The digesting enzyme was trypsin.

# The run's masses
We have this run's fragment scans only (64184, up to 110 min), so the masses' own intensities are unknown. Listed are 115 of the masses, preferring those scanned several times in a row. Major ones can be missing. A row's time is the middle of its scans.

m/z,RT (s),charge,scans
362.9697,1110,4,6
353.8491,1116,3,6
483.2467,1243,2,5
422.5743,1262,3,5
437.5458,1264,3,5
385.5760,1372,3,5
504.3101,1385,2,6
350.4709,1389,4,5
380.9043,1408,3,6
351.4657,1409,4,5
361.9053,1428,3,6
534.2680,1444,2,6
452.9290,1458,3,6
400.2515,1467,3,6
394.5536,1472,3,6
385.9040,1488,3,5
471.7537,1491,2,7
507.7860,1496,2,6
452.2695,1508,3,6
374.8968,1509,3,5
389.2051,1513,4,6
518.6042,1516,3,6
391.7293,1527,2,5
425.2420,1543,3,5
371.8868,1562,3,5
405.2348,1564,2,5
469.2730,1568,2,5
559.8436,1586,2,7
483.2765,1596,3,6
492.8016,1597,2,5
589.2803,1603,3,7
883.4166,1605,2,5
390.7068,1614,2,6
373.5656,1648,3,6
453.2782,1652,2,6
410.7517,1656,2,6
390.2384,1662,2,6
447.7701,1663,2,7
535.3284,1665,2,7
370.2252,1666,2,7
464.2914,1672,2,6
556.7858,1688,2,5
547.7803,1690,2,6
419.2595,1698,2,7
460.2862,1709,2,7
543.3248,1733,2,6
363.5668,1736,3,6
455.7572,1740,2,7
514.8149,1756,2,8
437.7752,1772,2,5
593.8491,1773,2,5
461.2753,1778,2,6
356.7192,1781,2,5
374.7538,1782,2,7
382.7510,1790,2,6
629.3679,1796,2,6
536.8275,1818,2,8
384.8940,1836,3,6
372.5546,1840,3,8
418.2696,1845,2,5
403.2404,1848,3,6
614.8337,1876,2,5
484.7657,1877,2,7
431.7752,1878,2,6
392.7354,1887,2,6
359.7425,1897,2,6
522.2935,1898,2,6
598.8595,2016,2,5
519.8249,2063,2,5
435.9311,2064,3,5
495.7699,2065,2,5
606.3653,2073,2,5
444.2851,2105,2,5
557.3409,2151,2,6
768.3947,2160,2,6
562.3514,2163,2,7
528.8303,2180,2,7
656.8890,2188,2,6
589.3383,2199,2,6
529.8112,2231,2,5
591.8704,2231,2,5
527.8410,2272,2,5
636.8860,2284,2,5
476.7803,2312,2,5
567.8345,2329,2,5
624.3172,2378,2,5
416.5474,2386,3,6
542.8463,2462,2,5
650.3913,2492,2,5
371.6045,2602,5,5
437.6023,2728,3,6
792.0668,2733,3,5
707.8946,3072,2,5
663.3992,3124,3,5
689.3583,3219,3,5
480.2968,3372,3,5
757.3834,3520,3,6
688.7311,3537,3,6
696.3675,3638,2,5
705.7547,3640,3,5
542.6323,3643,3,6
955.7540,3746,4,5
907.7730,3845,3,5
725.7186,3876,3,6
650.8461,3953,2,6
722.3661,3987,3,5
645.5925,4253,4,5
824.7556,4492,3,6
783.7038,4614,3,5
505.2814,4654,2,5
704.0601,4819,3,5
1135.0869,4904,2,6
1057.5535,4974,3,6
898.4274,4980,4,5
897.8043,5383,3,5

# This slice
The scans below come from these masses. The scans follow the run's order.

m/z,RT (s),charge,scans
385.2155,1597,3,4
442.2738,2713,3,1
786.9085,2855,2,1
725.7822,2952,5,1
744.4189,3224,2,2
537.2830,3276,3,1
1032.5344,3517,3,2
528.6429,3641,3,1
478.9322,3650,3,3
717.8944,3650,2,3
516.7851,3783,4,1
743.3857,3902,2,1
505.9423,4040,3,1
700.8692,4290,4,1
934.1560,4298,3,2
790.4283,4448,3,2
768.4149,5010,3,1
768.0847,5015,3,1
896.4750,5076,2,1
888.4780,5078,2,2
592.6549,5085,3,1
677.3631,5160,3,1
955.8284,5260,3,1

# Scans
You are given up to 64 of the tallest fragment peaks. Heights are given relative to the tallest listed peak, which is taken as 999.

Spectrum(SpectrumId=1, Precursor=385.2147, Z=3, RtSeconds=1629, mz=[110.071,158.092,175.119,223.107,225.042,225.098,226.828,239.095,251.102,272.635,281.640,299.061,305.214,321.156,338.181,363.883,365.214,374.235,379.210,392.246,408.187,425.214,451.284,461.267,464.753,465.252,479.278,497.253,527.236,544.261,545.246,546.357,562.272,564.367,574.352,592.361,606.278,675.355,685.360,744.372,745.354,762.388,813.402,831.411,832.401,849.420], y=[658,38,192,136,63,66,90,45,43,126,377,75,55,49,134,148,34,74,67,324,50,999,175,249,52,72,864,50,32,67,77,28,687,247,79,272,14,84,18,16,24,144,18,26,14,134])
Peak labels: 175.119 (y1 +R); 338.181 (y2 +Y); 425.214 (y3 +S); 562.272 (y4 +H); 281.640 (y4 2+); 675.355 (y5 +I); 762.388 (y6 +S); 392.246 (b1 +[TMTpro]-S); 479.278 (b2 +S); 592.361 (b3 +I); 365.214 (b4 2+ +H); 158.092 (y1-NH3); 321.156 (y2-NH3); 408.187 (y3-NH3); 544.261 (y4-H2O); 545.246 (y4-NH3); 272.635 (y4-H2O 2+); 744.372 (y6-H2O); 461.267 (b2-H2O); 574.352 (b3-H2O); 451.284 (a2); 564.367 (a3); 379.210 (parent-H2O 3+); 223.107 (SY-CO internal); 225.098 (HS internal); 251.102 (SY internal); 110.071 (imm H); 305.214 (whole tag)
Rank 1: [TMTpro]-SSIHSYR 0.95

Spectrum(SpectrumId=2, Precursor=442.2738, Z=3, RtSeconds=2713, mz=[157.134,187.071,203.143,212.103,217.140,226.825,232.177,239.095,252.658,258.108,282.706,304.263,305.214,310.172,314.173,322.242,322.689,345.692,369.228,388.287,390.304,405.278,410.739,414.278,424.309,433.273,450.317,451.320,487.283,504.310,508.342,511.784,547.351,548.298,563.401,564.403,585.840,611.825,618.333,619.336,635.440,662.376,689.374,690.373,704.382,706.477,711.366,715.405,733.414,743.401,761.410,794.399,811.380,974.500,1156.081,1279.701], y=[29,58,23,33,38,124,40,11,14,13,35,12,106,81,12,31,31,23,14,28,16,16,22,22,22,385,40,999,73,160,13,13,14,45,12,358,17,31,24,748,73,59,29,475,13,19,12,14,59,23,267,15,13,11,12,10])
Peak labels: 451.320 (y1 +K[TMTpro]); 564.403 (y2 +L); 282.706 (y2 2+); 635.440 (y3 +A); 706.477 (y4 +A); 433.273 (b1 +[TMTpro]-Q); 504.310 (b2 +A); 619.336 (b3 +D); 690.373 (b4 +A); 761.410 (b5 +A); 487.283 (b2-NH3); 743.401 (b5-H2O); 405.278 (a1); 662.376 (a4); 733.414 (a5); 187.071 (AD internal); 258.108 (ADA internal); 305.214 (whole tag)
Rank 1: [TMTpro]-QADAALK[TMTpro] 0.99

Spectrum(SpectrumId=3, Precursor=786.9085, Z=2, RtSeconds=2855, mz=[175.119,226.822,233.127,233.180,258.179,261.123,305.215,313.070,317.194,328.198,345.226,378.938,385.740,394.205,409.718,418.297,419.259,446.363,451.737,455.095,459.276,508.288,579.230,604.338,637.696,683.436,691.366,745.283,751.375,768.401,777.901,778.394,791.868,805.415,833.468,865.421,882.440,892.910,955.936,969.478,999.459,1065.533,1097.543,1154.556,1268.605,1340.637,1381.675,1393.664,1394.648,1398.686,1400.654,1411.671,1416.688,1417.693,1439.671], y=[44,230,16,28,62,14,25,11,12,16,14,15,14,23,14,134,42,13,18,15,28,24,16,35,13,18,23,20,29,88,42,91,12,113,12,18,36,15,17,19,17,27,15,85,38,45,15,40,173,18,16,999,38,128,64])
Peak labels: 175.119 (y1 +R); 345.226 (y3 +GL); 508.288 (y4 +Y); 768.401 (y6 +PY); 882.440 (y7 +N); 969.478 (y8 +S); 1097.543 (y9 +Q); 1154.556 (y10 +G); 419.259 (b1 +[TMTpro]-N); 604.338 (b3 +GQ); 691.366 (b4 +S); 805.415 (b5 +N); 1065.533 (b7 +PY); 1398.686 (b10 +YGL); 328.198 (y3-NH3); 751.375 (y6-NH3); 865.421 (y7-NH3); 1268.605 (b9-NH3); 1381.675 (b10-NH3); 777.901 (parent-H2O 2+); 778.394 (parent-NH3 2+); 305.215 (whole tag)
Rank 1: [TMTpro]-NGQSNPYYGLR 0.99

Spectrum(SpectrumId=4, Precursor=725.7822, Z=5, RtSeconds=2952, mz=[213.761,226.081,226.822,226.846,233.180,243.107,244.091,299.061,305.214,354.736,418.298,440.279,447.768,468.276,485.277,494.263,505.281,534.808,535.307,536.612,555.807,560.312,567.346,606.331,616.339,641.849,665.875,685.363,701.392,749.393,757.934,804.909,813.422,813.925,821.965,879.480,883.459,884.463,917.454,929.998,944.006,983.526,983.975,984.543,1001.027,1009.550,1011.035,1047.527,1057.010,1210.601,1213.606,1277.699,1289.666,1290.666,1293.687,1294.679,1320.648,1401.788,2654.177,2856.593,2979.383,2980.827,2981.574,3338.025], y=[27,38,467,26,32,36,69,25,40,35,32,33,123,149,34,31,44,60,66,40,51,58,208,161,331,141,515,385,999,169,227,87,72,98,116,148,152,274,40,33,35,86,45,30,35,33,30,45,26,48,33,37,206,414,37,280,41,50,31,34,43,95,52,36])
Peak labels: 354.736 (y3 2+ +K[TMTpro]TR); 447.768 (y5 2+ +AD); 1009.550 (y6 +D); 505.281 (y6 2+); 555.807 (y7 2+ +T); 606.331 (y8 2+ +T); 641.849 (y9 2+ +A); 685.363 (y10 2+ +S); 749.393 (y11 2+ +Q); 813.422 (y12 2+ +Q); 418.298 (b1 +[TMTpro]-I); 485.277 (b5 2+); 534.808 (b6 2+ +V); 616.339 (b7 2+ +Y); 665.875 (b8 2+ +V); 1401.788 (b9 +A); 701.392 (b9 2+); 757.934 (b10 2+ +I); 821.965 (b11 2+ +Q); 879.480 (b12 2+ +D); 804.909 (y12-NH3 2+); 243.107 (QN internal); 244.091 (QD internal); 305.214 (whole tag); 535.307 (b6 2+ isotope); 813.925 (y12 2+ isotope)
Rank 1: [TMTpro]-IHREEVYVAIQDQNQQSATTDADK[TMTpro]TR 0.99

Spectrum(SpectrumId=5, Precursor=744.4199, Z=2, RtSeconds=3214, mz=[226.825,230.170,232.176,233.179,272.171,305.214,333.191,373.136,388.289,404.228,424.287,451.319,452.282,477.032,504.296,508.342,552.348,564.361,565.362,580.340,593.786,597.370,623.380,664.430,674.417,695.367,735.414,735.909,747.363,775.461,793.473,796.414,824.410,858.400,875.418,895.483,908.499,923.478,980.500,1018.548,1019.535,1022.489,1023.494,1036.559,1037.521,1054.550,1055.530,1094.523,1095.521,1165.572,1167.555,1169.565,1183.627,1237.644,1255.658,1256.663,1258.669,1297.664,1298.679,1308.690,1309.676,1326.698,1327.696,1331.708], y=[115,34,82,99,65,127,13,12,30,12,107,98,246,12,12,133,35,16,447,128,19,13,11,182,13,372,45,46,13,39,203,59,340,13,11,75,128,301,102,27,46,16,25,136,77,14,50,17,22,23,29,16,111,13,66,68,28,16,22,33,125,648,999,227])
Peak labels: 451.319 (y1 +K[TMTpro]); 508.342 (y2 +G); 565.362 (y3 +G); 664.430 (y4 +V); 793.473 (y5 +E); 908.499 (y6 +D); 1036.559 (y7 +Q); 452.282 (b1 +[TMTpro]-F); 580.340 (b2 +Q); 695.367 (b3 +D); 824.410 (b4 +E); 923.478 (b5 +V); 980.500 (b6 +G); 1037.521 (b7 +G); 775.461 (y5-H2O); 1018.548 (y7-H2O); 1019.535 (y7-NH3); 424.287 (a1); 552.348 (a2); 796.414 (a4); 895.483 (a5); 735.414 (parent-H2O 2+); 735.909 (parent-NH3 2+); 373.136 (QDE internal); 305.214 (whole tag)
Rank 1: [TMTpro]-FQDEVGGK[TMTpro] 0.99

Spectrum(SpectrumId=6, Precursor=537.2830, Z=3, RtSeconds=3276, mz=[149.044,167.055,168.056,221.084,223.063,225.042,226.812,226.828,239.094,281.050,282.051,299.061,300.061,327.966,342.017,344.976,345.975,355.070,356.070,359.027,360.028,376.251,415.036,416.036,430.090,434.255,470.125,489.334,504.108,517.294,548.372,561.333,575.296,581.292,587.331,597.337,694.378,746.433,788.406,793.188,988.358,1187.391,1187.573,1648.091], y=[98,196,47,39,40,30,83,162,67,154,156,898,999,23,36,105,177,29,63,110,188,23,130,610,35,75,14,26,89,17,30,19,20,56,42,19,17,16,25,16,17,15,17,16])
Peak labels: 587.331 (y5); 788.406 (y7 +NS); 434.255 (b1 +[TMTpro]-E); 581.292 (b2 +M[Oxidation]); 694.378 (b3 +L); 517.294 (b2-CH4SO)
Rank 1: [TMTpro]-EM[Oxidation]LQNSPMALR 0.90

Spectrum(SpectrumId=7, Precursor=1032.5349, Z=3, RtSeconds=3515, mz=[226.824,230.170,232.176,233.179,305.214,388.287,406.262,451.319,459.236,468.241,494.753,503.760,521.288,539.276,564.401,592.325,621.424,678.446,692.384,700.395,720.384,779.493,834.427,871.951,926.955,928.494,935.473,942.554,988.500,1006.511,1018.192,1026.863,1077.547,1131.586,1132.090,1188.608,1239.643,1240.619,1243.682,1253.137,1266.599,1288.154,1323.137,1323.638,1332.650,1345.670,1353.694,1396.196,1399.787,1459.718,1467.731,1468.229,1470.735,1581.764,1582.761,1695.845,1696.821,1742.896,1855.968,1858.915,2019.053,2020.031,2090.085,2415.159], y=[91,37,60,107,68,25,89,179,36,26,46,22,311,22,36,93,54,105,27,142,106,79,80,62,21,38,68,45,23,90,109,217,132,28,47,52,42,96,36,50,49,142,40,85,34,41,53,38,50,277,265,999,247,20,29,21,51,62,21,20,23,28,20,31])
Peak labels: 451.319 (y1 +K[TMTpro]); 564.401 (y2 +L); 621.424 (y3 +G); 678.446 (y4 +G); 779.493 (y5 +T); 942.554 (y6 +Y); 1243.682 (y9 +AET); 1399.787 (y10 +R); 700.395 (y10 2+); 1742.896 (y14); 871.951 (y14 2+); 1855.968 (y15 +I); 928.494 (y15 2+); 2019.053 (y16 +Y); 2090.085 (y17 +A); 1131.586 (y19 2+ +TA); 1188.608 (y20 2+ +N); 1288.154 (y22 2+ +AQ); 1345.670 (y23 2+ +D); 406.262 (b1 +[TMTpro]-T); 521.288 (b2 +D); 592.325 (b3 +A); 720.384 (b4 +Q); 834.427 (b5 +N); 935.473 (b6 +T); 1006.511 (b7 +A); 1077.547 (b8 +A); 1240.619 (b9 +Y); 1353.694 (b10 +I); 1696.821 (b14); 926.955 (b15 2+ +R); 1266.599 (b22 2+); 1323.137 (b23 2+ +L); 988.500 (b7-H2O); 692.384 (a4); 1026.863 (parent-NH3 3+); 305.214 (whole tag); 1132.090 (y19 2+ isotope); 1323.638 (b23 2+ isotope)
Rank 1: [TMTpro]-TDAQNTAAYIGNGDRAETYTGGLK[TMTpro] 0.99

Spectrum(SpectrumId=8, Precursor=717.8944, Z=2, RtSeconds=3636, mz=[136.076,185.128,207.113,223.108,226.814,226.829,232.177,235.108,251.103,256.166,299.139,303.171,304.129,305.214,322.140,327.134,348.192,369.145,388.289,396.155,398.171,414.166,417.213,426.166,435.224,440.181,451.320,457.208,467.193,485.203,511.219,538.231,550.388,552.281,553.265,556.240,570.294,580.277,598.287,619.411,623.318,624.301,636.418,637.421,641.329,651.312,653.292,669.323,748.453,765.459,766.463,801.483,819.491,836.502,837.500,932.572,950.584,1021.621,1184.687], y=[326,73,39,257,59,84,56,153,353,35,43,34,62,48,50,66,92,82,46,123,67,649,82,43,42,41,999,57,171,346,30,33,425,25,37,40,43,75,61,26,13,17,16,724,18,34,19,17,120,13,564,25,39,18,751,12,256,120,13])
Peak labels: 451.320 (y1 +K[TMTpro]); 550.388 (y2 +V); 637.421 (y3 +S); 766.463 (y4 +E); 837.500 (y5 +A); 950.584 (y6 +L); 1021.621 (y7 +A); 1184.687 (y8 +Y); 251.103 (b2 +SY); 414.166 (b3 +Y); 485.203 (b4 +A); 598.287 (b5 +L); 669.323 (b6 +A); 619.411 (y3-H2O); 748.453 (y4-H2O); 819.491 (y5-H2O); 932.572 (y6-H2O); 396.155 (b3-H2O); 467.193 (b4-H2O); 580.277 (b5-H2O); 651.312 (b6-H2O); 223.108 (a2); 457.208 (a4); 570.294 (a5); 641.329 (a6); 185.128 (AL internal); 207.113 (YA-CO internal); 235.108 (YA internal); 256.166 (ALA internal); 299.139 (YY-CO internal); 327.134 (YY internal); 348.192 (YAL internal); 398.171 (YYA internal); 136.076 (imm Y); 305.214 (whole tag)
Rank 1: SYYALAESVK[TMTpro] 0.99

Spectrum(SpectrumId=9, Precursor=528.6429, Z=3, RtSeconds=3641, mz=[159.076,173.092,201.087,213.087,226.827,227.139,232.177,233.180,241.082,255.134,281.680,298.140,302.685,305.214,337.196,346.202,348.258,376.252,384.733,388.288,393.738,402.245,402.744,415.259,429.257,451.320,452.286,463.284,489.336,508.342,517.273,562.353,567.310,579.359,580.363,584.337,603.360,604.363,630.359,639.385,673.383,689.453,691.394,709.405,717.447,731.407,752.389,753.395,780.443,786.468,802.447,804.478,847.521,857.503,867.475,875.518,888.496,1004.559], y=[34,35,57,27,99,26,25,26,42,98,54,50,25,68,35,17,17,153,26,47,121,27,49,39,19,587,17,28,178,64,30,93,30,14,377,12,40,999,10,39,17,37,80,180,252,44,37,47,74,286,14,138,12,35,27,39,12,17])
Peak labels: 451.320 (y1 +K[TMTpro]); 580.363 (y2 +E); 709.405 (y3 +E); 780.443 (y4 +A); 867.475 (y5 +S); 376.252 (b1 +[TMTpro]-A); 489.336 (b2 +L); 604.363 (b3 +D); 717.447 (b4 +L); 804.478 (b5 +S); 875.518 (b6 +A); 1004.559 (b7 +E); 562.353 (y2-H2O); 281.680 (y2-H2O 2+); 691.394 (y3-H2O); 346.202 (y3-H2O 2+); 786.468 (b5-H2O); 857.503 (b6-H2O); 348.258 (a1); 689.453 (a4); 847.521 (a6); 159.076 (SA internal); 173.092 (AE-CO internal); 201.087 (AE internal); 305.214 (whole tag)
Rank 1: [TMTpro]-ALDLSAEEK[TMTpro] 0.99
Apparently also in the isolation window: [TMTpro]-FDQGVTIDQVR/3 at m/z 527.96, with 402.245 (y3); 517.273 (y4); 567.310 (b2); 630.359 (y5); 731.407 (y6); 752.389 (b4)

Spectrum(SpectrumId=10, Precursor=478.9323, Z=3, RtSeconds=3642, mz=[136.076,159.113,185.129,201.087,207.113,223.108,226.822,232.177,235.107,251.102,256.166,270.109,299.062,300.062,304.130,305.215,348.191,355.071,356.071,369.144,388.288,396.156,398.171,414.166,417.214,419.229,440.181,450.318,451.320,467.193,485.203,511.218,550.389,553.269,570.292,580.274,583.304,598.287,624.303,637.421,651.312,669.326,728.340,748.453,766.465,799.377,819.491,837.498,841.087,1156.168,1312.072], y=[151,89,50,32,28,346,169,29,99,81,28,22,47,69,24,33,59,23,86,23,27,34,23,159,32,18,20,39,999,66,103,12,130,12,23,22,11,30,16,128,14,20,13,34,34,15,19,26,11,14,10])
Same neutral mass as scan 8, in a different charge state and at about the same time. Recurring here: that scan's b4, b5, b6, y1, y2, y3, y4 and y5.
Peak labels: 451.320 (y1 +K[TMTpro]); 550.389 (y2 +V); 637.421 (y3 +S); 766.465 (y4 +E); 837.498 (y5 +A); 251.102 (b2 +SY); 414.166 (b3 +Y); 485.203 (b4 +A); 598.287 (b5 +L); 669.326 (b6 +A); 748.453 (y4-H2O); 819.491 (y5-H2O); 396.156 (b3-H2O); 467.193 (b4-H2O); 580.274 (b5-H2O); 651.312 (b6-H2O); 223.108 (a2); 570.292 (a5); 185.129 (AL internal); 201.087 (AE internal); 207.113 (YA-CO internal); 235.107 (YA internal); 256.166 (ALA internal); 348.191 (YAL internal); 398.171 (YYA internal); 419.229 (YALA internal); 136.076 (imm Y); 305.215 (whole tag)
Rank 1: SYYALAESVK[TMTpro] 0.99

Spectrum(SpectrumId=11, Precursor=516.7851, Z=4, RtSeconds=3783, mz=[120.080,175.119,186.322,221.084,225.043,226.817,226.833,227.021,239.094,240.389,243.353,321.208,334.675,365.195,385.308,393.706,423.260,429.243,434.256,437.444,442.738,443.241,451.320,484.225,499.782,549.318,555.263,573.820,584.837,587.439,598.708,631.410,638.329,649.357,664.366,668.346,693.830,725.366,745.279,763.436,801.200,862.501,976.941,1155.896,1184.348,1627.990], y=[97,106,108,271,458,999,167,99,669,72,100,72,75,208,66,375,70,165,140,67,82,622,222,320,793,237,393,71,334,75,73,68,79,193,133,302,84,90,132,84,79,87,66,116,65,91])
Peak labels: 175.119 (y1 +R); 484.225 (y4 +GHN[Deamidated]); 555.263 (y5 +A); 668.346 (y6 +I); 334.675 (y6 2+); 365.195 (b4 2+); 393.706 (b5 2+ +G); 443.241 (b6 2+ +V); 499.782 (b7 2+ +L); 549.318 (b8 2+ +V); 584.837 (b9 2+ +A); 649.357 (b10 2+ +E)
Rank 1: [TMTpro]-ASHEGVLVAEVIAGHN[Deamidated]R 0.90

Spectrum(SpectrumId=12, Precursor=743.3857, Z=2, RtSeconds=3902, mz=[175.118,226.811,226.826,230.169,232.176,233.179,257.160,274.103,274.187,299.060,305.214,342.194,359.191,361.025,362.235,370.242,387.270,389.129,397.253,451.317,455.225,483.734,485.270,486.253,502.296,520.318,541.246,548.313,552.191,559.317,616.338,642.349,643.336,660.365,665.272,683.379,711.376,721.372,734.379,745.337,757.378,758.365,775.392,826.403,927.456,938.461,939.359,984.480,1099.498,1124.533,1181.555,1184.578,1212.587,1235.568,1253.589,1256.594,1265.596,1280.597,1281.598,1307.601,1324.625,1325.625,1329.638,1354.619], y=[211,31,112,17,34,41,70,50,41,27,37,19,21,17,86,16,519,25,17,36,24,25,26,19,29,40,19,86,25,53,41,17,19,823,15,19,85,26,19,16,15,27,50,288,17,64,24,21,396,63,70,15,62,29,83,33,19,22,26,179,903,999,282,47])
Peak labels: 175.118 (y1 +R); 274.187 (y2 +V); 387.270 (y3 +I); 502.296 (y4 +D); 559.317 (y5 +G); 660.365 (y6 +T); 775.392 (y7 +D); 938.461 (y8 +Y); 1124.533 (y9 +W); 362.235 (b1 +[TMTpro]-G); 548.313 (b2 +W); 711.376 (b3 +Y); 826.403 (b4 +D); 927.456 (b5 +T); 984.480 (b6 +G); 1099.498 (b7 +D); 1212.587 (b8 +I); 257.160 (y2-NH3); 370.242 (y3-NH3); 485.270 (y4-NH3); 642.349 (y6-H2O); 643.336 (y6-NH3); 757.378 (y7-H2O); 758.365 (y7-NH3); 520.318 (a2); 683.379 (a3); 734.379 (parent-H2O 2+); 274.103 (DTG internal); 389.129 (DTGD internal); 305.214 (whole tag)
Rank 1: [TMTpro]-GWYDTGDIVR 0.99

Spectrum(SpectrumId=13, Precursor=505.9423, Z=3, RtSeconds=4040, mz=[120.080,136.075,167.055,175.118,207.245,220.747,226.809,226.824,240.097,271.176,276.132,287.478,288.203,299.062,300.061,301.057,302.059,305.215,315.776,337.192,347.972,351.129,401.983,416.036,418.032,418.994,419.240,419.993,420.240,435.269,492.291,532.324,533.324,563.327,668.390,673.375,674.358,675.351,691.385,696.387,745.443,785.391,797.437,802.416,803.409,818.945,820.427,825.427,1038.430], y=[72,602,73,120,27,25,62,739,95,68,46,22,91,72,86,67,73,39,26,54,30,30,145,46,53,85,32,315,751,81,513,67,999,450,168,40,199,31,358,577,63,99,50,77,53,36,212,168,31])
Peak labels: 175.118 (y1 +R); 288.203 (y2 +I); 435.269 (y3 +F); 492.291 (y4 +G); 563.327 (y5 +A); 691.385 (y6 +Q); 820.427 (y7 +E); 420.240 (b1 +[TMTpro]-D); 533.324 (b2 +L); 696.387 (b3 +Y); 825.427 (b4 +E); 271.176 (y2-NH3); 674.358 (y6-NH3); 802.416 (y7-H2O); 668.390 (a3); 797.437 (a4); 276.132 (AGF internal); 120.080 (imm F); 136.075 (imm Y); 305.215 (whole tag)
Rank 1: [TMTpro]-DLYEQAGFIR 0.99

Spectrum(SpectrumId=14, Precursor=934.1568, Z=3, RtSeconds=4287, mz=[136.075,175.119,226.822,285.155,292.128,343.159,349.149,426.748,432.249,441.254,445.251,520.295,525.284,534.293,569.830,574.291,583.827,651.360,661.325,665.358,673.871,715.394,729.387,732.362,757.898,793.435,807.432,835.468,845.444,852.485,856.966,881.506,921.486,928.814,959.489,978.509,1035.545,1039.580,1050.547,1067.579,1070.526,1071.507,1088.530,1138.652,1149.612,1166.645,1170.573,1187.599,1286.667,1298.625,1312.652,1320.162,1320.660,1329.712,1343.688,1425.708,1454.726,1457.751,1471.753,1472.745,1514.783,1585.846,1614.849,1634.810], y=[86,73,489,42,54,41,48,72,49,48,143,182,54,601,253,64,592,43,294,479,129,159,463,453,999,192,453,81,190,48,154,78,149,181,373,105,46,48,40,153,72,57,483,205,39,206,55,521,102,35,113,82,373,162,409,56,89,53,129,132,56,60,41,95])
Peak labels: 175.119 (y1 +R); 445.251 (y4 +QAA); 574.291 (y5 +E); 661.325 (y6 +S); 732.362 (y7 +A); 845.444 (y8 +L); 959.489 (y9 +N); 1088.530 (y10 +E); 1187.599 (y11 +V); 1286.667 (y12 +V); 1343.688 (y13 +G); 1471.753 (y14 +Q); 1634.810 (y15 +Y); 1170.573 (y21 2+); 852.485 (b4); 426.748 (b4 2+); 1067.579 (b6 +SQ); 534.293 (b6 2+); 1166.645 (b7 +V); 583.827 (b7 2+); 1329.712 (b8 +Y); 665.358 (b8 2+); 729.387 (b9 2+ +Q); 1514.783 (b10 +G); 757.898 (b10 2+); 807.432 (b11 2+ +V); 856.966 (b12 2+ +V); 921.486 (b13 2+ +E); 978.509 (b14 2+ +N); 1070.526 (y10-H2O); 1071.507 (y10-NH3); 1454.726 (y14-NH3); 835.468 (b4-NH3); 1050.547 (b6-NH3); 525.284 (b6-H2O 2+); 1149.612 (b7-NH3); 1039.580 (a6); 1138.652 (a7); 285.155 (QGV internal); 292.128 (YQ internal); 343.159 (VEN internal); 349.149 (YQG internal); 136.075 (imm Y); 1472.745 (y14 isotope)
Rank 1: [TMTpro]-RYVESQVYQGVVENLASEQAAR 0.99

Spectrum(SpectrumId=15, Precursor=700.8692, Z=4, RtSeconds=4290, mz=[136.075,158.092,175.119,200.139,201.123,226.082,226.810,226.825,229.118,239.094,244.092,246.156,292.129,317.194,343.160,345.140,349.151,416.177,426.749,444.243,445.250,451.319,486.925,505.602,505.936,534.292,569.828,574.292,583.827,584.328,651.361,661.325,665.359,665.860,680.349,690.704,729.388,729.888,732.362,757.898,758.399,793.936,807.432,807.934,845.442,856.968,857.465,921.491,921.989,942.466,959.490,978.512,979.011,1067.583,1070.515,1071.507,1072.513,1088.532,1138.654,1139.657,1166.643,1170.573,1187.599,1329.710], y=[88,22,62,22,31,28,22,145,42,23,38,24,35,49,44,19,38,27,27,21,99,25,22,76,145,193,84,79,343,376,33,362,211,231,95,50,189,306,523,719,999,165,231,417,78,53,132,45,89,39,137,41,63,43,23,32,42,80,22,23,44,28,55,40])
The same neutral mass as scan 14, at another charge and at about the same time. The peaks in common include that scan's y5, y6, y7, y8, y9, y10, y11 and y21 2+.
Peak labels: 175.119 (y1 +R); 246.156 (y2 +A); 317.194 (y3 +A); 445.250 (y4 +Q); 574.292 (y5 +E); 661.325 (y6 +S); 732.362 (y7 +A); 845.442 (y8 +L); 959.490 (y9 +N); 1088.532 (y10 +E); 1187.599 (y11 +V); 1170.573 (y21 2+); 426.749 (b4 2+); 1067.583 (b6 +SQ); 534.292 (b6 2+); 1166.643 (b7 +V); 583.827 (b7 2+); 1329.710 (b8 +Y); 665.359 (b8 2+); 729.388 (b9 2+ +Q); 757.898 (b10 2+ +G); 807.432 (b11 2+ +V); 856.968 (b12 2+ +V); 921.491 (b13 2+ +E); 978.512 (b14 2+ +N); 158.092 (y1-NH3); 942.466 (y9-NH3); 1070.515 (y10-H2O); 1071.507 (y10-NH3); 1138.654 (a7); 201.123 (VE-CO internal); 226.082 (EN-H2O internal); 229.118 (VE internal); 244.092 (EN internal); 292.129 (YQ internal); 343.160 (VEN internal); 345.140 (ESQ internal); 349.151 (YQG internal); 416.177 (ASEQ internal); 136.075 (imm Y); 584.328 (b7 2+ isotope); 665.860 (b8 2+ isotope); 729.888 (b9 2+ isotope); 758.399 (b10 2+ isotope); 807.934 (b11 2+ isotope); 921.989 (b13 2+ isotope); 979.011 (b14 2+ isotope); 1072.513 (y10-NH3 isotope); 1139.657 (a7 isotope)
Rank 1: [TMTpro]-RYVESQVYQGVVENLASEQAAR 0.99

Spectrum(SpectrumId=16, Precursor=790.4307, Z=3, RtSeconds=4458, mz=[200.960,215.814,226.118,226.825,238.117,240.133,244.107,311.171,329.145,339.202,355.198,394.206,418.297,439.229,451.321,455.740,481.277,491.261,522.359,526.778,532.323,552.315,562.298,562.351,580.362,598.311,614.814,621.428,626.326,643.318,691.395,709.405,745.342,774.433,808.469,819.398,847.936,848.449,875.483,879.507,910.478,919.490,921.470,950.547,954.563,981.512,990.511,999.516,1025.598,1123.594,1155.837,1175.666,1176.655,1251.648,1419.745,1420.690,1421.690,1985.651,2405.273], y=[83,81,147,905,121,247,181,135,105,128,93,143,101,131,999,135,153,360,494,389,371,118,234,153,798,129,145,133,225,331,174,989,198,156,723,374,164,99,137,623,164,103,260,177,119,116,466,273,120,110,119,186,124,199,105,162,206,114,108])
Peak labels: 451.321 (y1 +K[TMTpro]); 580.362 (y2 +E); 709.405 (y3 +E); 808.469 (y4 +V); 879.507 (y5 +A); 950.547 (y6 +A); 1175.666 (y9 +GPA); 244.107 (b2 +WG); 643.318 (b7); 910.478 (b10 +PVA); 981.512 (b11 +A); 1123.594 (b13 +AA); 1251.648 (b15 +AG); 1419.745 (b17 +PA); 562.351 (y2-H2O); 691.395 (y3-H2O); 226.118 (AGP internal); 240.133 (AAP internal); 311.171 (AAAP internal); 339.202 (AAPV internal); 481.277 (PVAAAA internal)
Rank 1: WGVSAAAPVAAAAAGPAAAVEEK[TMTpro] 0.99

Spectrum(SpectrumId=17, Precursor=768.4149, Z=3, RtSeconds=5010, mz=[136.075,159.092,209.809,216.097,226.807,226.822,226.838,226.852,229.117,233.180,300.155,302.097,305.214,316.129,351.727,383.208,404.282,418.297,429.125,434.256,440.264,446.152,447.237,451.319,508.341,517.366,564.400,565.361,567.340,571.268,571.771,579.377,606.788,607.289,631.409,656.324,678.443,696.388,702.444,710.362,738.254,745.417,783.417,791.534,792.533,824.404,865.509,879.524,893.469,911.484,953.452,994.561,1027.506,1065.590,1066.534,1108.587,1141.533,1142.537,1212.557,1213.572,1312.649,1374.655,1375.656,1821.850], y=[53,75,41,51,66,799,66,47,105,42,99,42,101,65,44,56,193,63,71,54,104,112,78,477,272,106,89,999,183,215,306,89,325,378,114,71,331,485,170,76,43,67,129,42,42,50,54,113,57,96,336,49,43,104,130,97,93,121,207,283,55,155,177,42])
Peak labels: 451.319 (y1 +K[TMTpro]); 508.341 (y2 +G); 565.361 (y3 +G); 678.443 (y4 +L); 791.534 (y5 +I); 404.282 (b1 +[TMTpro]-V); 567.340 (b2 +Y); 696.388 (b3 +E); 783.417 (b4 +S); 911.484 (b5 +Q); 1141.533 (b7 +DD); 1212.557 (b8 +A); 893.469 (b5-H2O); 300.155 (AVE internal); 302.097 (DDA internal); 446.152 (SQDD internal); 136.075 (imm Y); 305.214 (whole tag); 792.533 (y5 isotope); 1142.537 (b7 isotope)
Rank 1: [TMTpro]-VYESQDDAVEAILGGK[TMTpro] as its M+1 isotope 0.80

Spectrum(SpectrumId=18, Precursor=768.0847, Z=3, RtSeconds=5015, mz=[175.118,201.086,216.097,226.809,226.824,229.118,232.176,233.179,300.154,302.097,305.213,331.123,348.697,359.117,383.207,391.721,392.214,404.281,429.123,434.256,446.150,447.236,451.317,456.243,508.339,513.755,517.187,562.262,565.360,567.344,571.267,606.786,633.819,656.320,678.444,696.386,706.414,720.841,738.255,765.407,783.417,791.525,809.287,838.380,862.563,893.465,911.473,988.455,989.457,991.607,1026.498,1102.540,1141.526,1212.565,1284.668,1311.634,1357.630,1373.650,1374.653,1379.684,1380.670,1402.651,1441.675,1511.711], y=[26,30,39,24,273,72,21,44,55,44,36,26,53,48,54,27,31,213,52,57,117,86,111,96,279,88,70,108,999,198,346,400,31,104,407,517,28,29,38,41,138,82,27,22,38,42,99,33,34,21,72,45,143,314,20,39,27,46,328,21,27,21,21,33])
Peak labels: 451.317 (y1 +K[TMTpro]); 508.339 (y2 +G); 565.360 (y3 +G); 678.444 (y4 +L); 791.525 (y5 +I); 862.563 (y6 +A); 991.607 (y7 +E); 404.281 (b1 +[TMTpro]-V); 567.344 (b2 +Y); 696.386 (b3 +E); 783.417 (b4 +S); 911.473 (b5 +Q); 1026.498 (b6 +D); 1141.526 (b7 +D); 1212.565 (b8 +A); 1311.634 (b9 +V); 1511.711 (b11 +EA); 765.407 (b4-H2O); 893.465 (b5-H2O); 201.086 (EA internal); 216.097 (SQ internal); 229.118 (VE internal); 300.154 (AVE internal); 302.097 (DDA internal); 331.123 (SQD internal); 359.117 (QDD internal); 446.150 (SQDD internal); 305.213 (whole tag)
Rank 1: [TMTpro]-VYESQDDAVEAILGGK[TMTpro] 0.99

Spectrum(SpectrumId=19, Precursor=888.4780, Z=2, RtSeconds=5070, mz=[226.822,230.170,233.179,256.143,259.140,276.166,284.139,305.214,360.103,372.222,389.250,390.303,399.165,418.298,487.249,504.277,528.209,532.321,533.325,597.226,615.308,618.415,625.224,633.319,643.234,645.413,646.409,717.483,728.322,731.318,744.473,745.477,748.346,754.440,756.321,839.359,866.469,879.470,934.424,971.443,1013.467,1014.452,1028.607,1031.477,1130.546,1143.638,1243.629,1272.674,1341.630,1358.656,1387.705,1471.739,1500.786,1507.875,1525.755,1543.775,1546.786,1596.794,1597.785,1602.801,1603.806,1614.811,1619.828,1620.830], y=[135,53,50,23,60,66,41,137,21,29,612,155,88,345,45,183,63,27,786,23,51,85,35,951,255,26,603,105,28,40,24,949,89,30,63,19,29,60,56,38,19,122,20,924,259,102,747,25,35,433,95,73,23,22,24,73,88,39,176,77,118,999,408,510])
Peak labels: 276.166 (y2 +TR); 389.250 (y3 +I); 504.277 (y4 +D); 633.319 (y5 +E); 748.346 (y6 +D); 934.424 (y7 +W); 1031.477 (y8 +P); 1130.546 (y9 +V); 1243.629 (y10 +I); 1358.656 (y11 +D); 418.298 (b1 +[TMTpro]-I); 533.325 (b2 +D); 646.409 (b3 +I); 745.477 (b4 +V); 1028.607 (b6 +PW); 1143.638 (b7 +D); 1272.674 (b8 +E); 1387.705 (b9 +D); 1500.786 (b10 +I); 259.140 (y2-NH3); 372.222 (y3-NH3); 487.249 (y4-NH3); 615.308 (y5-H2O); 731.318 (y6-NH3); 1013.467 (y8-H2O); 1014.452 (y8-NH3); 1341.630 (y11-NH3); 390.303 (a1); 618.415 (a3); 717.483 (a4); 879.470 (parent-H2O 2+); 256.143 (PW-CO internal); 284.139 (PW internal); 360.103 (DED internal); 399.165 (PWD internal); 528.209 (PWDE internal); 643.234 (PWDED internal); 756.321 (PWDEDI internal); 305.214 (whole tag)
Rank 1: [TMTpro]-IDIVPWDEDITR 0.99

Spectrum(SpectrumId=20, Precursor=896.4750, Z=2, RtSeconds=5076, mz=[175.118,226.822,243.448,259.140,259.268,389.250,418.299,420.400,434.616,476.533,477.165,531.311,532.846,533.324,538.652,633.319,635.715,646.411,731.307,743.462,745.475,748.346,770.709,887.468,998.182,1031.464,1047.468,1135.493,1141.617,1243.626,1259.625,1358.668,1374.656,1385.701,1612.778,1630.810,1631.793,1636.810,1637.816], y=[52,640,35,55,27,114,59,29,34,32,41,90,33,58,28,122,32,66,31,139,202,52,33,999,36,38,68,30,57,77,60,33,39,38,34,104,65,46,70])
Against scan 19, the neutral mass is about 15.99 Da heavier. Recurring here: scan 19's b1, b2, b3, b4, y3, y5 and y6. Shifted by that mass: scan 19's y8 to 1047.468, y10 to 1259.625, y11 to 1374.656.
Peak labels: 175.118 (y1 +R); 389.250 (y3 +IT); 633.319 (y5 +ED); 748.346 (y6 +D); 1047.468 (y8 +PW[Oxidation]); 1259.625 (y10 +IV); 1374.656 (y11 +D); 418.299 (b1 +[TMTpro]-I); 533.324 (b2 +D); 646.411 (b3 +I); 745.475 (b4 +V); 259.140 (y2-NH3); 1141.617 (b7-H2O); 1385.701 (b9-H2O); 887.468 (parent-H2O 2+)
Rank 1: [TMTpro]-IDIVPW[Oxidation]DEDITR 0.65; [TMTpro]-IDIVP[Oxidation]WDEDITR 0.10

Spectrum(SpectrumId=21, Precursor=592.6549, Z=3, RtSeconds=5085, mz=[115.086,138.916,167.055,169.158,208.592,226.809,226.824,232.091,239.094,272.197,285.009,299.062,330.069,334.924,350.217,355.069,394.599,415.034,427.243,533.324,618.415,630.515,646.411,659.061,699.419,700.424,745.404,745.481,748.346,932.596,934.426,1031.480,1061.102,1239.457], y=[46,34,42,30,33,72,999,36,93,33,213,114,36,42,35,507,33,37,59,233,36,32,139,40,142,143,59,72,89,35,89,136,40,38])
Same neutral mass as scan 19, at another charge and at about the same time. Recurring here: scan 19's b2, b3, b4, y6, y7 and y8.
Peak labels: 748.346 (y6); 934.426 (y7 +W); 1031.480 (y8 +P); 533.324 (b2 +[TMTpro]-ID); 646.411 (b3 +I); 745.481 (b4 +V); 618.415 (a3)
Rank 1: [TMTpro]-IDIVPWDEDITR 0.90

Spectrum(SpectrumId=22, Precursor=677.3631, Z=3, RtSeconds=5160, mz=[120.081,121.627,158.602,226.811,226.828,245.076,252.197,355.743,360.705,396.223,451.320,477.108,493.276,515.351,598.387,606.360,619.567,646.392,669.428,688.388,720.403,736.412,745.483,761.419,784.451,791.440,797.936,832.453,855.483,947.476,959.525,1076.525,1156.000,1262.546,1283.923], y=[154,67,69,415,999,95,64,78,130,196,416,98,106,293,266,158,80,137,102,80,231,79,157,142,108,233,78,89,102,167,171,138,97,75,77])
Peak labels: 451.320 (y1 +K[TMTpro]); 598.387 (y2 +F); 669.428 (y3 +A); 784.451 (y4 +D); 855.483 (y5 +A); 515.351 (b2 +[TMTpro]-PL); 646.392 (b3 +M); 761.419 (b4 +D); 832.453 (b5 +A); 947.476 (b6 +D); 1076.525 (b7 +E); 120.081 (imm F)
Rank 1: [TMTpro]-PLMDADEVADAFK[TMTpro] 0.99

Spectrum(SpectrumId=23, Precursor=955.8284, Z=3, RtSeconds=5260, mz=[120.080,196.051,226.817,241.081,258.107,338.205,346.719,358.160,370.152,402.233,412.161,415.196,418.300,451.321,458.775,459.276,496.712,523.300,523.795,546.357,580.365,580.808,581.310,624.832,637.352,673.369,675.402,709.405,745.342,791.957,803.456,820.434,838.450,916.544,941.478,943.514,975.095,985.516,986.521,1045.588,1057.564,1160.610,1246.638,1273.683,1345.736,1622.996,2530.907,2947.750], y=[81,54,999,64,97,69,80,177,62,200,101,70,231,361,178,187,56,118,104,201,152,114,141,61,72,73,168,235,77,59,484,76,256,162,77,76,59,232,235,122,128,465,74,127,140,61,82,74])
Peak labels: 451.321 (y1 +K[TMTpro]); 580.365 (y2 +E); 709.405 (y3 +E); 838.450 (y4 +E); 985.516 (y5 +F); 1246.638 (y7 +NF); 418.300 (b1 +[TMTpro]-I); 546.357 (b2 +Q); 675.402 (b3 +E); 803.456 (b4 +Q); 916.544 (b5 +L); 1045.588 (b6 +E); 1160.610 (b7 +D); 1273.683 (b8 +I); 820.434 (y4-H2O); 258.107 (QE internal); 358.160 (LED internal); 120.080 (imm F); 986.521 (y5 isotope)
Rank 1: [TMTpro]-IQEQLEDIATSSNFFEEEK[TMTpro] 0.99

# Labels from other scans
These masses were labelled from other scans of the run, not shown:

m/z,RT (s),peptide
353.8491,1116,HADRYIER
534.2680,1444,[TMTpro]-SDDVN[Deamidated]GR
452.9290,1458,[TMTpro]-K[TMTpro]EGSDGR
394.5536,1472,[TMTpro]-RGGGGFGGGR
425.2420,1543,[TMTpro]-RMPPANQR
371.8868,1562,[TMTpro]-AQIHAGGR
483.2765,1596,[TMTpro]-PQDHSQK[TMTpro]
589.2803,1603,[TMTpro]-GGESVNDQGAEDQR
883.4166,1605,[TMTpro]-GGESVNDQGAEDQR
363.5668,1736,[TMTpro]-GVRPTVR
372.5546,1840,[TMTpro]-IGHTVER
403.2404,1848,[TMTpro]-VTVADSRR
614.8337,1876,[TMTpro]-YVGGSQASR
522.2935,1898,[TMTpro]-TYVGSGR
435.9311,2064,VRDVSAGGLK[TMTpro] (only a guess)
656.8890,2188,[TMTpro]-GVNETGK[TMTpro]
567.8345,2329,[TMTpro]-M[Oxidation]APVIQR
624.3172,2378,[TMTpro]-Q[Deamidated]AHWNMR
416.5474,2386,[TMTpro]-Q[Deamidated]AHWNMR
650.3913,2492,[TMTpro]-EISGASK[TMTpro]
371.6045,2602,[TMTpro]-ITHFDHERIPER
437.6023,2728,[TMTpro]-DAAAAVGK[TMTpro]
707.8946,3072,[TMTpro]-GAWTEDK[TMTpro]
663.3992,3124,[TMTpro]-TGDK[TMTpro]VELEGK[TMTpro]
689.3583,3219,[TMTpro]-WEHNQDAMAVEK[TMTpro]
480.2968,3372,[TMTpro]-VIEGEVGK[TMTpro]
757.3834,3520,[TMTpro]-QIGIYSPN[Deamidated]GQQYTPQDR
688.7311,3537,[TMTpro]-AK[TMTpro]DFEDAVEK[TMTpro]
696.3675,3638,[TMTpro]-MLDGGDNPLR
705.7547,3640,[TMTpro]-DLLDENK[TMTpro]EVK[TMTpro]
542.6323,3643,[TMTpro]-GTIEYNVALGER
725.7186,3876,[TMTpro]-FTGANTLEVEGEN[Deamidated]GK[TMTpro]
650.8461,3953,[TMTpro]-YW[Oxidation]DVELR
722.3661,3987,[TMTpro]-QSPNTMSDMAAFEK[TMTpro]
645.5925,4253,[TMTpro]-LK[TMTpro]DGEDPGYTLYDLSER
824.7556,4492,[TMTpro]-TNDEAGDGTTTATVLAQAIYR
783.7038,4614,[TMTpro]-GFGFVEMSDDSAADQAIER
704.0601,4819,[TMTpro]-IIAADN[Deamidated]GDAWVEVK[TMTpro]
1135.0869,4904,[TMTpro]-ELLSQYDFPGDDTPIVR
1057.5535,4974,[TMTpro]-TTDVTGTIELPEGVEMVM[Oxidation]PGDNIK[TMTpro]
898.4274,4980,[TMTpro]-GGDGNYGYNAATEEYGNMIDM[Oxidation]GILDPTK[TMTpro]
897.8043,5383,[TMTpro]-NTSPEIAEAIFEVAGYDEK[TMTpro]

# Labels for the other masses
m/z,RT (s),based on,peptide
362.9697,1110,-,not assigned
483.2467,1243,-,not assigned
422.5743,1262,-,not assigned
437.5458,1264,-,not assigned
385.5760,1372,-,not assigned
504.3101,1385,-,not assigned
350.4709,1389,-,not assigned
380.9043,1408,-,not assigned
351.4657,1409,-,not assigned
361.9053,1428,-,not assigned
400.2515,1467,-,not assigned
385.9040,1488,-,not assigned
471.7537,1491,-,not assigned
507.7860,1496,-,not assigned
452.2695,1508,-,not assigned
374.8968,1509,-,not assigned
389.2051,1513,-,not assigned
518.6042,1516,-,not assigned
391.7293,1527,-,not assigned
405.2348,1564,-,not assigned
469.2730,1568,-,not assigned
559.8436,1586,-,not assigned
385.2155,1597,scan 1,[TMTpro]-SSIHSYR
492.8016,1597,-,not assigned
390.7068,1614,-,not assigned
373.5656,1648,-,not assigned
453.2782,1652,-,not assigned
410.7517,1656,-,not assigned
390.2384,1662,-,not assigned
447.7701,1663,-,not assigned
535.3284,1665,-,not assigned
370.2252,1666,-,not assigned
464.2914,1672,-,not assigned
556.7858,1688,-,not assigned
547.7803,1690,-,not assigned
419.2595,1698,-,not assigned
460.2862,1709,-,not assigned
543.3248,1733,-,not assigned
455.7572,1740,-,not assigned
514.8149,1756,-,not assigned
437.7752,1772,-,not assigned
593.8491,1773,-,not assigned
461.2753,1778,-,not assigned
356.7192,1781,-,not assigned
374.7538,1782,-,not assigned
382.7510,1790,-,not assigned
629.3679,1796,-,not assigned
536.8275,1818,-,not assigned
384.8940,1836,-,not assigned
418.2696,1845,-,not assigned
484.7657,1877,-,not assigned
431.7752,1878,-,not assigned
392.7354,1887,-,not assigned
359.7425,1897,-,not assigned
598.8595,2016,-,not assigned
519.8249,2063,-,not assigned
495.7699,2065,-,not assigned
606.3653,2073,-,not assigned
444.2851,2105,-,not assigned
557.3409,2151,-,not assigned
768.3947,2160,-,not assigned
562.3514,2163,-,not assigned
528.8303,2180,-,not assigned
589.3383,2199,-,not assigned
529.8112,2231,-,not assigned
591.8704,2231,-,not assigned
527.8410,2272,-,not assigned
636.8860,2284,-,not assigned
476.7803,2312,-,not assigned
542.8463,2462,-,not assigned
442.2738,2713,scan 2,[TMTpro]-QADAALK[TMTpro]
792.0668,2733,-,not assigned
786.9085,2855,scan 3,[TMTpro]-NGQSNPYYGLR
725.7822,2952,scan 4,[TMTpro]-IHREEVYVAIQDQNQQSATTDADK[TMTpro]TR
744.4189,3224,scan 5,[TMTpro]-FQDEVGGK[TMTpro]
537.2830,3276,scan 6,[TMTpro]-EM[Oxidation]LQNSPMALR
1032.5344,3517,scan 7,[TMTpro]-TDAQNTAAYIGNGDRAETYTGGLK[TMTpro]
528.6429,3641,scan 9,[TMTpro]-ALDLSAEEK[TMTpro]
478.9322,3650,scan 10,SYYALAESVK[TMTpro]
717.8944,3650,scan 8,SYYALAESVK[TMTpro]
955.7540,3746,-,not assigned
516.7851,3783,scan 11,[TMTpro]-ASHEGVLVAEVIAGHN[Deamidated]R
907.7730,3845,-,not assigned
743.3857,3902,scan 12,[TMTpro]-GWYDTGDIVR
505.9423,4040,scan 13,[TMTpro]-DLYEQAGFIR
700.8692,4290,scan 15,[TMTpro]-RYVESQVYQGVVENLASEQAAR
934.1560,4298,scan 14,[TMTpro]-RYVESQVYQGVVENLASEQAAR
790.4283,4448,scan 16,WGVSAAAPVAAAAAGPAAAVEEK[TMTpro]
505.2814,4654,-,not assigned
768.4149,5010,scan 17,[TMTpro]-VYESQDDAVEAILGGK[TMTpro] as its M+1 isotope (uncertain)
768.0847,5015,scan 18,[TMTpro]-VYESQDDAVEAILGGK[TMTpro]
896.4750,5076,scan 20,[TMTpro]-IDIVPW[Oxidation]DEDITR (uncertain)
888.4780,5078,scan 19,[TMTpro]-IDIVPWDEDITR
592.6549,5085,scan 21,[TMTpro]-IDIVPWDEDITR
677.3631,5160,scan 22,[TMTpro]-PLMDADEVADAFK[TMTpro]
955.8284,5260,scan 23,[TMTpro]-IQEQLEDIATSSNFFEEEK[TMTpro]